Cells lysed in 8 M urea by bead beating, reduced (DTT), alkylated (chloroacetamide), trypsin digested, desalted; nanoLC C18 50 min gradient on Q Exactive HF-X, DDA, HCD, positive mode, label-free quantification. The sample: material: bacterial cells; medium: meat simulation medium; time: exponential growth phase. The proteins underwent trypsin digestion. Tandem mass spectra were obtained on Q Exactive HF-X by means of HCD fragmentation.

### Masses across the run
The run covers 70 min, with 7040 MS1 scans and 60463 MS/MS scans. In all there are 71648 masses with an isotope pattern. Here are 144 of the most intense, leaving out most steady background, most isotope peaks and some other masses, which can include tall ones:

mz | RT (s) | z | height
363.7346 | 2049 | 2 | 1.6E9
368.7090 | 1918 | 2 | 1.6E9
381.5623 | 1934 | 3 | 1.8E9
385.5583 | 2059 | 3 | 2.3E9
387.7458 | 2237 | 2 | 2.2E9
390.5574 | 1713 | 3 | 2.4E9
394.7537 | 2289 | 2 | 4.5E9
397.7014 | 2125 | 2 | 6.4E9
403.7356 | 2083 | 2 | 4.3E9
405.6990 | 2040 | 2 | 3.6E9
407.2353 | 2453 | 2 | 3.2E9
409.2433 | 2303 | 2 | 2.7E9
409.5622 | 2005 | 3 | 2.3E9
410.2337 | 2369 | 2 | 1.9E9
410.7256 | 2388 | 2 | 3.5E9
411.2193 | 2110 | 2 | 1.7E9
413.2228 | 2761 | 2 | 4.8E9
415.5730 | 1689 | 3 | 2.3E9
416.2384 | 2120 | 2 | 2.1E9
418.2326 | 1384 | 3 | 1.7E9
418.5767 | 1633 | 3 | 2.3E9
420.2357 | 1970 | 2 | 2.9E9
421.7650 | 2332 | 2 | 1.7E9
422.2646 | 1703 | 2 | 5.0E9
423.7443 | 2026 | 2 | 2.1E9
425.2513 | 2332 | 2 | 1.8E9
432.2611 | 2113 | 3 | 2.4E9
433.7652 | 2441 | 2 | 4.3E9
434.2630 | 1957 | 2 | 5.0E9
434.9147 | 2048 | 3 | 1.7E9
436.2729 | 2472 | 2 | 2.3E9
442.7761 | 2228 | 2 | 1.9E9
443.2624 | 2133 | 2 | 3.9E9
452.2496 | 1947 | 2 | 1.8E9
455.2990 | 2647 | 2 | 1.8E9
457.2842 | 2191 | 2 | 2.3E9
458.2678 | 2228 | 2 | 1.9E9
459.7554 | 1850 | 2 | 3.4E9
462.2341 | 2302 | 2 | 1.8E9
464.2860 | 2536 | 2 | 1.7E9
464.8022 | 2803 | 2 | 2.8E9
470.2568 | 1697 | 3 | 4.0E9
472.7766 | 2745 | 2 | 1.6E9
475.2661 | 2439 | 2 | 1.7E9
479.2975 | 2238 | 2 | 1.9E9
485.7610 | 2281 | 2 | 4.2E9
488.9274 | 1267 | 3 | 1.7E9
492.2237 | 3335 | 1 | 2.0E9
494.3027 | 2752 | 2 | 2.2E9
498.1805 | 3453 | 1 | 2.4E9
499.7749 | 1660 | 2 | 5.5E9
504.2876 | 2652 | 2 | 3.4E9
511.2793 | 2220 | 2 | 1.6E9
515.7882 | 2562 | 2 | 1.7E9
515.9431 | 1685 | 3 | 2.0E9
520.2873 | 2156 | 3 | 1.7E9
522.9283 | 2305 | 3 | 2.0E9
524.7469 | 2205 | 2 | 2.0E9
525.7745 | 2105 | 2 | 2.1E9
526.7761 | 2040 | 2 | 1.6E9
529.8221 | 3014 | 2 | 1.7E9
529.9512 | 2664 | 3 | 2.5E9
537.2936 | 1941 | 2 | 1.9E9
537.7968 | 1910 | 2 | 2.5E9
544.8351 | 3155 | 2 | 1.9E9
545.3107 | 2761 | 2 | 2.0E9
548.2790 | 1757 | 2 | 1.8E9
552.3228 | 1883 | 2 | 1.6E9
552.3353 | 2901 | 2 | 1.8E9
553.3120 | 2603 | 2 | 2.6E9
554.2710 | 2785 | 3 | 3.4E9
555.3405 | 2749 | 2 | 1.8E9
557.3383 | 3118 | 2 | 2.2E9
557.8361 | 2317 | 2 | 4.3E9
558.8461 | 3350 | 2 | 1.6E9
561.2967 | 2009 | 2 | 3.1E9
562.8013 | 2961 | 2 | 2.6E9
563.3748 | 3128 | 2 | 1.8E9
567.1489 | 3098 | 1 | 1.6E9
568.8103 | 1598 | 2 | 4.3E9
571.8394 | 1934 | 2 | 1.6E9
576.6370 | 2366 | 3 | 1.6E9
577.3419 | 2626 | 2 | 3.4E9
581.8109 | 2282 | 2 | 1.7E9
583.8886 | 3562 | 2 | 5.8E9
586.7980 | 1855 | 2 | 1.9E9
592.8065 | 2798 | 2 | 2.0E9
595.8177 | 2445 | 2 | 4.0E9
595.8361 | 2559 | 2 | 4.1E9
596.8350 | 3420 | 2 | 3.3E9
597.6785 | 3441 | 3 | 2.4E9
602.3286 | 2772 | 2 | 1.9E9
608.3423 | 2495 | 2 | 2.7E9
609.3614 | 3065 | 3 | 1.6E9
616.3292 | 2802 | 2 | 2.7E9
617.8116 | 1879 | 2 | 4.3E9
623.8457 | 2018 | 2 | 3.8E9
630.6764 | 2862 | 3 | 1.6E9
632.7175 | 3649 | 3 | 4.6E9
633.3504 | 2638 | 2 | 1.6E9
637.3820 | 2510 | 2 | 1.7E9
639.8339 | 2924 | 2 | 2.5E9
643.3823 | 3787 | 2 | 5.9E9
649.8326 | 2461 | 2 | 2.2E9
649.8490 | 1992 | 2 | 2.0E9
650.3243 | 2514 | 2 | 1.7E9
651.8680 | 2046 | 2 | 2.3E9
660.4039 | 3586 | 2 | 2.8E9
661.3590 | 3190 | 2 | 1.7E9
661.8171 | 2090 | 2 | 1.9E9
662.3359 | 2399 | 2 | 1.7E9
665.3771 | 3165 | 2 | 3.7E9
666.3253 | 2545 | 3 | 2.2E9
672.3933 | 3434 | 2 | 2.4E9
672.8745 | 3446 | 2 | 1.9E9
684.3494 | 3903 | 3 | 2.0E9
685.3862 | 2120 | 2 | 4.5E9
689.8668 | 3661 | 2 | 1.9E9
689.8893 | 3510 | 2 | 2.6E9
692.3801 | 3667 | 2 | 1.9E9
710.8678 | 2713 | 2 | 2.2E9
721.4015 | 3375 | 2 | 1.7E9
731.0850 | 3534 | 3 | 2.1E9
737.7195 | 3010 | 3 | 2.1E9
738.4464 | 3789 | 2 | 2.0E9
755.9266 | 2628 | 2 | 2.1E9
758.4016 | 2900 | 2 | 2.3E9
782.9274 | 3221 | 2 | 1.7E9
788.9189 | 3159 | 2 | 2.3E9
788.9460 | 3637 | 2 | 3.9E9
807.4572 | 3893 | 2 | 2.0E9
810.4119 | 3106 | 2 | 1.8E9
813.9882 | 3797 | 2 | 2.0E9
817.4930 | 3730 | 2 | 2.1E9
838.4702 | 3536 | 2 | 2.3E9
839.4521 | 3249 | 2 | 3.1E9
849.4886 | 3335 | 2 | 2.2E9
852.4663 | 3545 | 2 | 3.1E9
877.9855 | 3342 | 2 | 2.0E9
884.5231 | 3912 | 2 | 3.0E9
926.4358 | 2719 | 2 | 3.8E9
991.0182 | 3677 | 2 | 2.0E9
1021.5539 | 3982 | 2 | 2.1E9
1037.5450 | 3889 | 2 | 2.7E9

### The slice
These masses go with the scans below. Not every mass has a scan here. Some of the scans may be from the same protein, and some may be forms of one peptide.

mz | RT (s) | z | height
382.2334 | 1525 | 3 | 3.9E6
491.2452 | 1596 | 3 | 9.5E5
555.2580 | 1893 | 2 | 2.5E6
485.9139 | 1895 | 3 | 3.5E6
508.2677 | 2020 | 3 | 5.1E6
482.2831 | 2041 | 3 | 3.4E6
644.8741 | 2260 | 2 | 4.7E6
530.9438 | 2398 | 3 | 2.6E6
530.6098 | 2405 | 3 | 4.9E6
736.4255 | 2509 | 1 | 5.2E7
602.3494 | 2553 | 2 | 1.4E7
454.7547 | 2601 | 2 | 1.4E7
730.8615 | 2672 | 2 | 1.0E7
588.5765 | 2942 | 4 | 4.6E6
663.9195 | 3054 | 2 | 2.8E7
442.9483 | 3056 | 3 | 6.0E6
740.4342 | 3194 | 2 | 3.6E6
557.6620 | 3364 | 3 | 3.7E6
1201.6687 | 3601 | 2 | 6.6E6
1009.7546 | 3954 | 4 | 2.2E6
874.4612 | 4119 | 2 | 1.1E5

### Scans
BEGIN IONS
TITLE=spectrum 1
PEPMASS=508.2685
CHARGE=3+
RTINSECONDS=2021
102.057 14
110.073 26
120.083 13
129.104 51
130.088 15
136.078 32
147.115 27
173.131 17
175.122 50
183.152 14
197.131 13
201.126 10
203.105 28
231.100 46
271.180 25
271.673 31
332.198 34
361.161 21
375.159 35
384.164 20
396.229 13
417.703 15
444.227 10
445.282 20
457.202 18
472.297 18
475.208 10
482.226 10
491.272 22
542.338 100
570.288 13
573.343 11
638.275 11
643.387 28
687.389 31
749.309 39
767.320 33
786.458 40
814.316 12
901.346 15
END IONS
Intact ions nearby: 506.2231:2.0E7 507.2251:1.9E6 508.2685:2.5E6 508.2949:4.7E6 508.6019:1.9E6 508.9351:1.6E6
First choice: EAHHYEITPLGQK (99%)
Annotated peaks:
- 102.057: a1
- 110.073: H immonium
- 129.104: y1-H2O
- 130.088: y1-NH3
- 136.078: Y immonium
- 147.115: y1
- 271.673: y5++
- 332.198: y3
- 375.159: b6-H2O++
- 384.164: b6++
- 396.229: internal-PLGQ
- 445.282: y4
- 457.202: b4-H2O
- 475.208: b4
- 482.226: b8-H2O++
- 542.338: y5
- 638.275: b5
- 643.387: y6
- 749.309: b6-H2O
- 767.320: b6

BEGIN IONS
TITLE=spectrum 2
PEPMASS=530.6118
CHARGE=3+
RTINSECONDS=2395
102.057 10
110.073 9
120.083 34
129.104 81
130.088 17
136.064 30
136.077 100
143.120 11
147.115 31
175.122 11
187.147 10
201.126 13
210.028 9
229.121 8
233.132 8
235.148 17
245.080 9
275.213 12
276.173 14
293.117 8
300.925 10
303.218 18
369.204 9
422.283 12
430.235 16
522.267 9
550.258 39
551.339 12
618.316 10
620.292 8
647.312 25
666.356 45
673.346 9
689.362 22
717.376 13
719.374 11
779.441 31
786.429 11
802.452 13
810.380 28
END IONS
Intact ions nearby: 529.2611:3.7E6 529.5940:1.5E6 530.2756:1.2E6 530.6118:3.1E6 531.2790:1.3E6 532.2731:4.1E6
First choice: KYEEPYLDEFKK with an M+1 precursor (99%)
Annotated peaks:
- 102.057: E immonium
- 120.083: F immonium
- 129.104: y1-H2O
- 130.088: y1-NH3
- 136.077: Y immonium
- 147.115: y1
- 201.126: internal-LD-CO
- 229.121: internal-LD
- 245.080: internal-DE
- 275.213: y2
- 276.173: internal-FK
- 293.117: internal-YE
- 422.283: y3
- 522.267: a4
- 550.258: b4
- 647.312: b5
- 666.356: y5
- 779.441: y6
- 810.380: b6

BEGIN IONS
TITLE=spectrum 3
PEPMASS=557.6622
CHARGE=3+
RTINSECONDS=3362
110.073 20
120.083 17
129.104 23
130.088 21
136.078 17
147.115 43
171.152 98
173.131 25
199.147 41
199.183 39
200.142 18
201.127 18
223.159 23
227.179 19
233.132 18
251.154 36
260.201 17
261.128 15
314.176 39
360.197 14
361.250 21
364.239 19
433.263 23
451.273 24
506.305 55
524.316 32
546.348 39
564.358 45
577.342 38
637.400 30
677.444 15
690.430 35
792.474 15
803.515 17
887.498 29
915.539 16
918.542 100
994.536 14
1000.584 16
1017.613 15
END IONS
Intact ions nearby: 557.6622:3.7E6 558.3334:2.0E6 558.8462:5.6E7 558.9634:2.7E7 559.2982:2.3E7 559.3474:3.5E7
First choice: HIISLLDNQLYTIK (99%)
Annotated peaks:
- 110.073: H immonium
- 129.104: y1-H2O
- 130.088: y1-NH3
- 136.078: Y immonium
- 147.115: y1
- 173.131: internal-IS-CO
- 199.183: internal-II-CO
- 201.127: internal-IS
- 223.159: a2
- 227.179: internal-II
- 251.154: b2
- 260.201: y2
- 361.250: y3
- 364.239: b3
- 433.263: b4-H2O
- 451.273: b4
- 506.305: y4-H2O
- 524.316: y4
- 546.348: b5-H2O
- 564.358: b5
- 637.400: y5
- 677.444: b6
- 792.474: b7
- 994.536: y8

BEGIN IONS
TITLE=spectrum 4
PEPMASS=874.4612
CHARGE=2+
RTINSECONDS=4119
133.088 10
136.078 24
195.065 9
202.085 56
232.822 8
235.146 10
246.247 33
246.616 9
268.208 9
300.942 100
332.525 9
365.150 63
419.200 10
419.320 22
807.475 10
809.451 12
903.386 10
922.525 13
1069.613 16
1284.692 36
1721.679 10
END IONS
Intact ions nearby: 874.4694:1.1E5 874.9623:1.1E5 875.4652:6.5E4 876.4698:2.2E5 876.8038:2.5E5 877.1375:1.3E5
First choice: SNYVSQFIESFSVLK (90%)
Annotated peaks:
- 136.078: Y immonium
- 202.085: b2
- 365.150: b3
- 809.451: y7
- 922.525: y8
- 1069.613: y9
- 1284.692: y11

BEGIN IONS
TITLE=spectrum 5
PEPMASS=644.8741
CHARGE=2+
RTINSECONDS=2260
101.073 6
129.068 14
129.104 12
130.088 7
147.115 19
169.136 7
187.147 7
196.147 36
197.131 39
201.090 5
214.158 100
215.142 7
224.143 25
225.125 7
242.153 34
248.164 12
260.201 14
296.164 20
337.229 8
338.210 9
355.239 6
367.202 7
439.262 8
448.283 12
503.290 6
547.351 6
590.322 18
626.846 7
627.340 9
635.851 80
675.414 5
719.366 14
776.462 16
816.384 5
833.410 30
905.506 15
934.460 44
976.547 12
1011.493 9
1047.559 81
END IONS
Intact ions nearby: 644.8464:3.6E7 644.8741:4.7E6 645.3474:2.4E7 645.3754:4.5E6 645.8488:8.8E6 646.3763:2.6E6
First choice: QIAAETQVSITK (90%)
Annotated peaks:
- 101.073: a1
- 129.104: y1-H2O
- 130.088: y1-NH3
- 147.115: y1
- 187.147: internal-IT-CO
- 197.131: internal-IT-H2O
- 201.090: internal-AE
- 214.158: a2
- 215.142: internal-IT
- 224.143: b2-H2O
- 225.125: b2-NH3
- 242.153: b2
- 248.164: y2
- 296.164: b3-NH3
- 338.210: y6++
- 367.202: b4-NH3
- 448.283: y4
- 547.351: y5
- 675.414: y6
- 776.462: y7
- 905.506: y8
- 976.547: y9

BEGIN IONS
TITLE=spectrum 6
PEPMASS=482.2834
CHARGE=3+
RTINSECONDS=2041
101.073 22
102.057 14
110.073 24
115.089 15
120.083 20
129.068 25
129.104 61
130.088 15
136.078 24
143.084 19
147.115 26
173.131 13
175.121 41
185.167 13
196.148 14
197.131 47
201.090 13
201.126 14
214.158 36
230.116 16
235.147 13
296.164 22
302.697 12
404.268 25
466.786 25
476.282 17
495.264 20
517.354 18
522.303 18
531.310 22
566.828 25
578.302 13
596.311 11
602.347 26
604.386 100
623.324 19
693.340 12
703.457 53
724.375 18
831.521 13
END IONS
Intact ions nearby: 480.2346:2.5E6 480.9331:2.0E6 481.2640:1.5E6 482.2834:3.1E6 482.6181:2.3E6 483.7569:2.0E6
Compared with scan 5, this peptide measures about 156.09 Da heavier. Moved by the same mass: that scan's y2 to 404.268 (y3 here), y4 to 604.386 (y5 here), y5 to 703.457 (y6 here), y6 to 831.521 (y7 here).
First choice: QIAAETQVSITKR (99%)
Annotated peaks:
- 101.073: a1
- 102.057: E immonium
- 115.089: internal-AA-CO
- 143.084: internal-AA
- 173.131: internal-SI-CO
- 175.121: y1
- 201.090: internal-AE
- 201.126: internal-SI
- 214.158: a2
- 230.116: internal-TQ
- 296.164: b3-NH3
- 302.697: y5++
- 404.268: y3
- 466.786: y8++
- 476.282: prec-H2O+++
- 495.264: b5-H2O
- 517.354: y4
- 522.303: y9-H2O++
- 531.310: y9++
- 566.828: y10++
- 596.311: b6-H2O
- 602.347: y11++
- 604.386: y5
- 703.457: y6
- 724.375: b7-H2O
- 831.521: y7

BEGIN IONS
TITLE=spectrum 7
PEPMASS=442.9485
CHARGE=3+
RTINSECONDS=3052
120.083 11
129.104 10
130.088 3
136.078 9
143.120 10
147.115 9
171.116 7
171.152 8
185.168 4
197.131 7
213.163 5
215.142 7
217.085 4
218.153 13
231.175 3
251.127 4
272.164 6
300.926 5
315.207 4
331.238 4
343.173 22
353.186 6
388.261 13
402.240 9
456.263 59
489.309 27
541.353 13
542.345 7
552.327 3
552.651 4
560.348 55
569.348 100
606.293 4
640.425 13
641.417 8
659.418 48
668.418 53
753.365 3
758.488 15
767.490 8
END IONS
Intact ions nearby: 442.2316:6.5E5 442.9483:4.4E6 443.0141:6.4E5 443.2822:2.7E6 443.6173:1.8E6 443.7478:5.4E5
First choice: RADILVVATGLAK (99%)
Annotated peaks:
- 129.104: y1-H2O
- 130.088: y1-NH3
- 143.120: internal-VA-CO
- 147.115: y1
- 171.116: internal-VA
- 185.168: internal-LV-CO
- 213.163: internal-LV
- 218.153: y2
- 272.164: y6-NH3++
- 331.238: y3
- 343.173: b3
- 388.261: y4
- 456.263: b4
- 489.309: y5
- 541.353: a5
- 560.348: y6
- 569.348: b5
- 640.425: a6
- 659.418: y7
- 668.418: b6
- 758.488: y8
- 767.490: b7

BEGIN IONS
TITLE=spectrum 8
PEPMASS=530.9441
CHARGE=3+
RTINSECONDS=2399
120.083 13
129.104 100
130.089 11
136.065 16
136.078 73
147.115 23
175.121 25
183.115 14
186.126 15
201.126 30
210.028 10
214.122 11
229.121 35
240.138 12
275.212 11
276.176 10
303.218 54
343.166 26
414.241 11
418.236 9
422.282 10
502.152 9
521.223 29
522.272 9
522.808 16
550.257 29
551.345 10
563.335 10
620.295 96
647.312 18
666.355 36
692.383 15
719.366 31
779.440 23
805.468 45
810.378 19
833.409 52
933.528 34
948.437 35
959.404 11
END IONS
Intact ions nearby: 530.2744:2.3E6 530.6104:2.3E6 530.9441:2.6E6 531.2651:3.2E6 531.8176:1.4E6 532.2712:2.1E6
First choice: KYEEPYLDEFKK with an M+2 precursor (99%)
Annotated peaks:
- 120.083: F immonium
- 129.104: y1-H2O
- 130.089: y1-NH3
- 136.078: Y immonium
- 147.115: y1
- 275.212: y2
- 422.282: y3
- 550.257: b4
- 647.312: b5
- 666.355: y5
- 779.440: y6
- 810.378: b6

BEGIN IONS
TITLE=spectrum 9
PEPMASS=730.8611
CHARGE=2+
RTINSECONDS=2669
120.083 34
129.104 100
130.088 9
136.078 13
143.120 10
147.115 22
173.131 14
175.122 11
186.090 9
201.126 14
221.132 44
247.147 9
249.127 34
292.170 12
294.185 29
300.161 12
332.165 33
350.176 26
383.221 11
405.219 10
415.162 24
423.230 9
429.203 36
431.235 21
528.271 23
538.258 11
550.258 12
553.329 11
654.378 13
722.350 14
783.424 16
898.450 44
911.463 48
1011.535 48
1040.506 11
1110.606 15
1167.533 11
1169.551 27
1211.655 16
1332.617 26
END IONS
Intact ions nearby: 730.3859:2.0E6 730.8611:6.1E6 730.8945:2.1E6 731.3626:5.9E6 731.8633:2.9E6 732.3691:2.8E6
First choice: KYEEPYLDEFK (99%)
Annotated peaks:
- 120.083: F immonium
- 129.104: y1-H2O
- 130.088: y1-NH3
- 136.078: Y immonium
- 147.115: y1
- 292.170: b2
- 294.185: y2
- 405.219: y3-H2O
- 423.230: y3
- 538.258: y4
- 550.258: b4
- 722.350: prec-NH3++
- 911.463: y7
- 1040.506: y8
- 1167.533: b9
- 1169.551: y9
- 1332.617: y10

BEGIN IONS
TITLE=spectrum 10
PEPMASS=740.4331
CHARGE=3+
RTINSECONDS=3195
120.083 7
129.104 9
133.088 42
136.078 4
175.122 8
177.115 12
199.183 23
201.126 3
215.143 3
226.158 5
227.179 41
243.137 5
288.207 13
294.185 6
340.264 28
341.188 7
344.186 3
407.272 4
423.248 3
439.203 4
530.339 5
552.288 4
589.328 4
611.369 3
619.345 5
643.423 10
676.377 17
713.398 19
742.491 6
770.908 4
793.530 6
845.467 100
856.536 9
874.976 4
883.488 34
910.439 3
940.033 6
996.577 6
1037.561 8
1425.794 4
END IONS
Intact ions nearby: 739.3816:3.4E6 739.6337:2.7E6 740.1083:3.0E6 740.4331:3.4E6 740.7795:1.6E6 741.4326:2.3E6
First choice: unidentified

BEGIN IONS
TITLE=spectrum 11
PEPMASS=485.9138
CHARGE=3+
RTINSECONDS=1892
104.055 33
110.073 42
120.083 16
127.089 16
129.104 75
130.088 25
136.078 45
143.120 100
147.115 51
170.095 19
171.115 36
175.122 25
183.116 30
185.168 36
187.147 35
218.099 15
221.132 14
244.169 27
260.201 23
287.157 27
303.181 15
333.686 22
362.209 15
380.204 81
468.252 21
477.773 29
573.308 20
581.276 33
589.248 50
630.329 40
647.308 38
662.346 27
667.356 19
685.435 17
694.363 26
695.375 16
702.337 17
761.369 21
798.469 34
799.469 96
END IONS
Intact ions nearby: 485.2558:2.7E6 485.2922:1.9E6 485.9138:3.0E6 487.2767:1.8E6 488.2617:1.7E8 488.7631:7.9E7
First choice: DREMGINNIEHK (90%)
Annotated peaks:
- 104.055: M immonium
- 110.073: H immonium
- 130.088: y1-NH3
- 147.115: y1
- 589.248: b5
- 702.337: b6

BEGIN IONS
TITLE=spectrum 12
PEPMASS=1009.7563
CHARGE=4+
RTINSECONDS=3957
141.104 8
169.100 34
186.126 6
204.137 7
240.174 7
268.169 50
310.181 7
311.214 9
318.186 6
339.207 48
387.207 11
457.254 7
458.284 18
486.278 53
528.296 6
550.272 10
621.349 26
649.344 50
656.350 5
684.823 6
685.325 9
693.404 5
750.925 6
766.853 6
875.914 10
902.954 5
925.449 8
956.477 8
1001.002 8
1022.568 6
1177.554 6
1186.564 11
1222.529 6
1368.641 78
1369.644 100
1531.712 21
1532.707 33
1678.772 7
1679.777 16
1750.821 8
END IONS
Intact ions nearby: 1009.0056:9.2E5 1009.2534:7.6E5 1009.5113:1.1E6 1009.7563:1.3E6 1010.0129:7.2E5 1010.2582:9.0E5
First choice: unidentified

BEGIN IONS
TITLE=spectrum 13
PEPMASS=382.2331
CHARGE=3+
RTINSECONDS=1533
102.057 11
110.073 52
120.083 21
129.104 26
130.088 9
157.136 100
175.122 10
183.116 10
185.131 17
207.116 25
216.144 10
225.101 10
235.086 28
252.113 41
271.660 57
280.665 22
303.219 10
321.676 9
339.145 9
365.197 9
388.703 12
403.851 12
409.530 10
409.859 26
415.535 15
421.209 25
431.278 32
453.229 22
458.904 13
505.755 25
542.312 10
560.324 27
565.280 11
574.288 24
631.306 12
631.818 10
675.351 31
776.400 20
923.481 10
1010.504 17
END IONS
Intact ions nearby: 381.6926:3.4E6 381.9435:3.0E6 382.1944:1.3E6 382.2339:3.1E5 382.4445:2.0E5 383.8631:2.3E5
First choice: TKDLPSVTKR (90%)
Annotated peaks:
- 175.122: y1
- 303.219: y2
- 321.676: b6++

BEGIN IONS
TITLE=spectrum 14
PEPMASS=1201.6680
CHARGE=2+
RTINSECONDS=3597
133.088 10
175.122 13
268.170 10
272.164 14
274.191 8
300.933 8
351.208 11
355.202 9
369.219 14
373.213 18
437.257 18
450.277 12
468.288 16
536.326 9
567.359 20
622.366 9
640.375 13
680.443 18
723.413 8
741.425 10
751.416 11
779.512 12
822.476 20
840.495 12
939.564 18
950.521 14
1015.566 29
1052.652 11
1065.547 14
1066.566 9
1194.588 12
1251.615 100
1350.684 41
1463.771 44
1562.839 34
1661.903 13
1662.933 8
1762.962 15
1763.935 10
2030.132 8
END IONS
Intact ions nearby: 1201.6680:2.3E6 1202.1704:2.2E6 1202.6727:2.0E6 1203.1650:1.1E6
First choice: TGITPGLTVVLVGEDQASQVYVR (99%)
Annotated peaks:
- 175.122: y1
- 268.170: internal-PGL
- 272.164: b3
- 274.191: y2
- 355.202: b4-H2O
- 369.219: internal-GITP
- 373.213: b4
- 437.257: y3
- 468.288: internal-PGLTV
- 536.326: y4
- 567.359: internal-PGLTVV
- 622.366: b7-H2O
- 640.375: b7
- 723.413: b8-H2O
- 741.425: b8
- 751.416: y6
- 822.476: b9-H2O
- 840.495: b9
- 939.564: b10
- 950.521: y8
- 1015.566: y19++
- 1052.652: b11
- 1065.547: y9
- 1194.588: y10
- 1251.615: y11
- 1350.684: y12
- 1463.771: y13
- 1562.839: y14
- 1661.903: y15
- 1762.962: y16
- 2030.132: y19

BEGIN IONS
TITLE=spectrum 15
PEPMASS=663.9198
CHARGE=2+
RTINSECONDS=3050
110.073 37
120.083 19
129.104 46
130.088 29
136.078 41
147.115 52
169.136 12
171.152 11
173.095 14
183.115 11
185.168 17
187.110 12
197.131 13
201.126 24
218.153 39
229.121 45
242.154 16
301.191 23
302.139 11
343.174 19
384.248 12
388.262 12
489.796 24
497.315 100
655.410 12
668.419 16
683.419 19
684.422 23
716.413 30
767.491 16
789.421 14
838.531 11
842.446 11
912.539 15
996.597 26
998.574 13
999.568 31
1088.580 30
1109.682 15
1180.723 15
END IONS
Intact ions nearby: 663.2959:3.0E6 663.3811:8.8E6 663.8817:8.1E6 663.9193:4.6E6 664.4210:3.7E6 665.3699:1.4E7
Same neutral mass as scan 7, in a different charge state and at about the same time. Recurring here: scan 7's b3, b6, b7, y1, y2 and y4.
First choice: RADILVVATGLAK (99%)
Annotated peaks:
- 129.104: y1-H2O
- 130.088: y1-NH3
- 147.115: y1
- 201.126: y2-NH3
- 218.153: y2
- 242.154: internal-GLA
- 343.174: b3
- 384.248: b7++
- 388.262: y4
- 489.796: b10-H2O++
- 655.410: prec-NH3++
- 668.419: b6
- 767.491: b7
- 838.531: b8
- 996.597: b10
- 1109.682: b11
- 1180.723: b12

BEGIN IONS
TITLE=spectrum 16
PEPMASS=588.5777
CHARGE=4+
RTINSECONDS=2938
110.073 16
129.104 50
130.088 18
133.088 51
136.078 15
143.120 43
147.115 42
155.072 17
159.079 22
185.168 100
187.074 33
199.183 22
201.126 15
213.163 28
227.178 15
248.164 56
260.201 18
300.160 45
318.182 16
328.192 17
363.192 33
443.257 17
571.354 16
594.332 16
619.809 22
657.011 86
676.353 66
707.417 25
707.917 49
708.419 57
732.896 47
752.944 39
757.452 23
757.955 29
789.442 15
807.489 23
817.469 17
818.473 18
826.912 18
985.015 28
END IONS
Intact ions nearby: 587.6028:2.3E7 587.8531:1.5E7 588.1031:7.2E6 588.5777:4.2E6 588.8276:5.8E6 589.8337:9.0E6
First choice: VIGLPGDKLEYKDDTLYINGK (90%)
Annotated peaks:
- 129.104: y1-H2O
- 130.088: y1-NH3
- 136.078: Y immonium
- 147.115: y1
- 185.168: a2
- 213.163: b2
- 318.182: y3
- 594.332: y5
- 657.011: y17+++
- 707.417: y6
- 985.015: y17++

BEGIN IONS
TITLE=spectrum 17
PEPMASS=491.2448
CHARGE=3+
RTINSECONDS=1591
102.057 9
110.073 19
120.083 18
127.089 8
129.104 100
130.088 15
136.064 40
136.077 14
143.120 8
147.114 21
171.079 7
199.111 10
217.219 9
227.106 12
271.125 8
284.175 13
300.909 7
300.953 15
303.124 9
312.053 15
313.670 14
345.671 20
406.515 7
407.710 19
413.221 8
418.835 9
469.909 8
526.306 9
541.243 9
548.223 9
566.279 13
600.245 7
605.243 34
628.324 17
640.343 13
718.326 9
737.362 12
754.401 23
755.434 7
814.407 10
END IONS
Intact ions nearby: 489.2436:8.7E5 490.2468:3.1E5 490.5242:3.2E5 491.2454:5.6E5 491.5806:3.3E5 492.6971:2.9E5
Compared with scan 11, the neutral mass is about 15.99 Da heavier. Recurring here: that scan's y1. Shifted by that mass: that scan's b5 to 605.243, b6 to 718.326.
First choice: DREM(+15.99)GINNIEHK (99%)
Annotated peaks:
- 102.057: E immonium
- 110.073: H immonium
- 129.104: y1-H2O
- 130.088: y1-NH3
- 147.114: y1
- 284.175: y2
- 303.124: b5++
- 413.221: y3
- 469.909: prec-CH4SO+++
- 526.306: y4
- 541.243: b5-CH4SO
- 548.223: b4
- 605.243: b5
- 640.343: y5
- 718.326: b6
- 737.362: y6-NH3
- 754.401: y6

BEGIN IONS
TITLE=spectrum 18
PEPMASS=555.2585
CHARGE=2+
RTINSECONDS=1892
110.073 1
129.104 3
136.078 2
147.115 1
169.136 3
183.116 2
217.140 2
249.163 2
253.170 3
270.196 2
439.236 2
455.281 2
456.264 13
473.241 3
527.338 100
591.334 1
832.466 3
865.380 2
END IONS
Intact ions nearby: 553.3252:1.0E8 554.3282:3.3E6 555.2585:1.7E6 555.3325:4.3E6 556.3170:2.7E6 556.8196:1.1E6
First choice: LMDNYPNDK (90%)
Annotated peaks:
- 136.078: Y immonium
- 147.115: y1
- 217.140: a2
- 473.241: y4
- 865.380: y7

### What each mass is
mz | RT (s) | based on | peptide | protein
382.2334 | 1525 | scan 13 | TKDLPSVTKR | folD
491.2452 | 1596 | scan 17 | DREM(+15.99)GINNIEHK | dptF
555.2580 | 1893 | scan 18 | LMDNYPNDK | dptF
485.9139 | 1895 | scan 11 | DREMGINNIEHK | dptF
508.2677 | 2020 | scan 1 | EAHHYEITPLGQK | Putative transcriptional regulator (A0A2X0R2D9)
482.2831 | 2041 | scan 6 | QIAAETQVSITKR | folD
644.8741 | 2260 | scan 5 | QIAAETQVSITK | folD
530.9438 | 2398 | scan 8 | KYEEPYLDEFKK with an M+2 precursor | lepB
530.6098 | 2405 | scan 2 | KYEEPYLDEFKK with an M+1 precursor | lepB
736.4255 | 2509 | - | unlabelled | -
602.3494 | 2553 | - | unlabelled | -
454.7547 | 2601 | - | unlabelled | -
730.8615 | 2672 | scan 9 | KYEEPYLDEFK | lepB
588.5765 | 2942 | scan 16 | VIGLPGDKLEYKDDTLYINGK | lepB
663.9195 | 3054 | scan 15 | RADILVVATGLAK | folD
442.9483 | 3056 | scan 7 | RADILVVATGLAK | folD
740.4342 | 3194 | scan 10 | unlabelled | -
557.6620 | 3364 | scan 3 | HIISLLDNQLYTIK | dptF
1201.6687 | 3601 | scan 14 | TGITPGLTVVLVGEDQASQVYVR | folD
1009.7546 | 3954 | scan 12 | unlabelled | -
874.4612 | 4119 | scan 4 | SNYVSQFIESFSVLK | dptF

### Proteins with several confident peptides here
- Scans 2, 8, 9 and 16: 3 peptides of Signal peptidase I (lepB, A0A1D2KW30). These scans cover residues 80-112 of its 168 residues.
- Scans 3, 4, 11, 17 and 18: 4 peptides of DNA phosphorothioation-dependent restriction protein DptF (dptF, A0A1D2LKS2). These scans cover residues 2-16, 182-195, 227-238 and 522-530 of its 567 residues.
- Scans 5, 6, 7, 13, 14 and 15: 5 peptides of Bifunctional protein FolD (folD, A0A1D2L758). These scans cover residues 9-21, 29-51 and 192-213 of its 283 residues.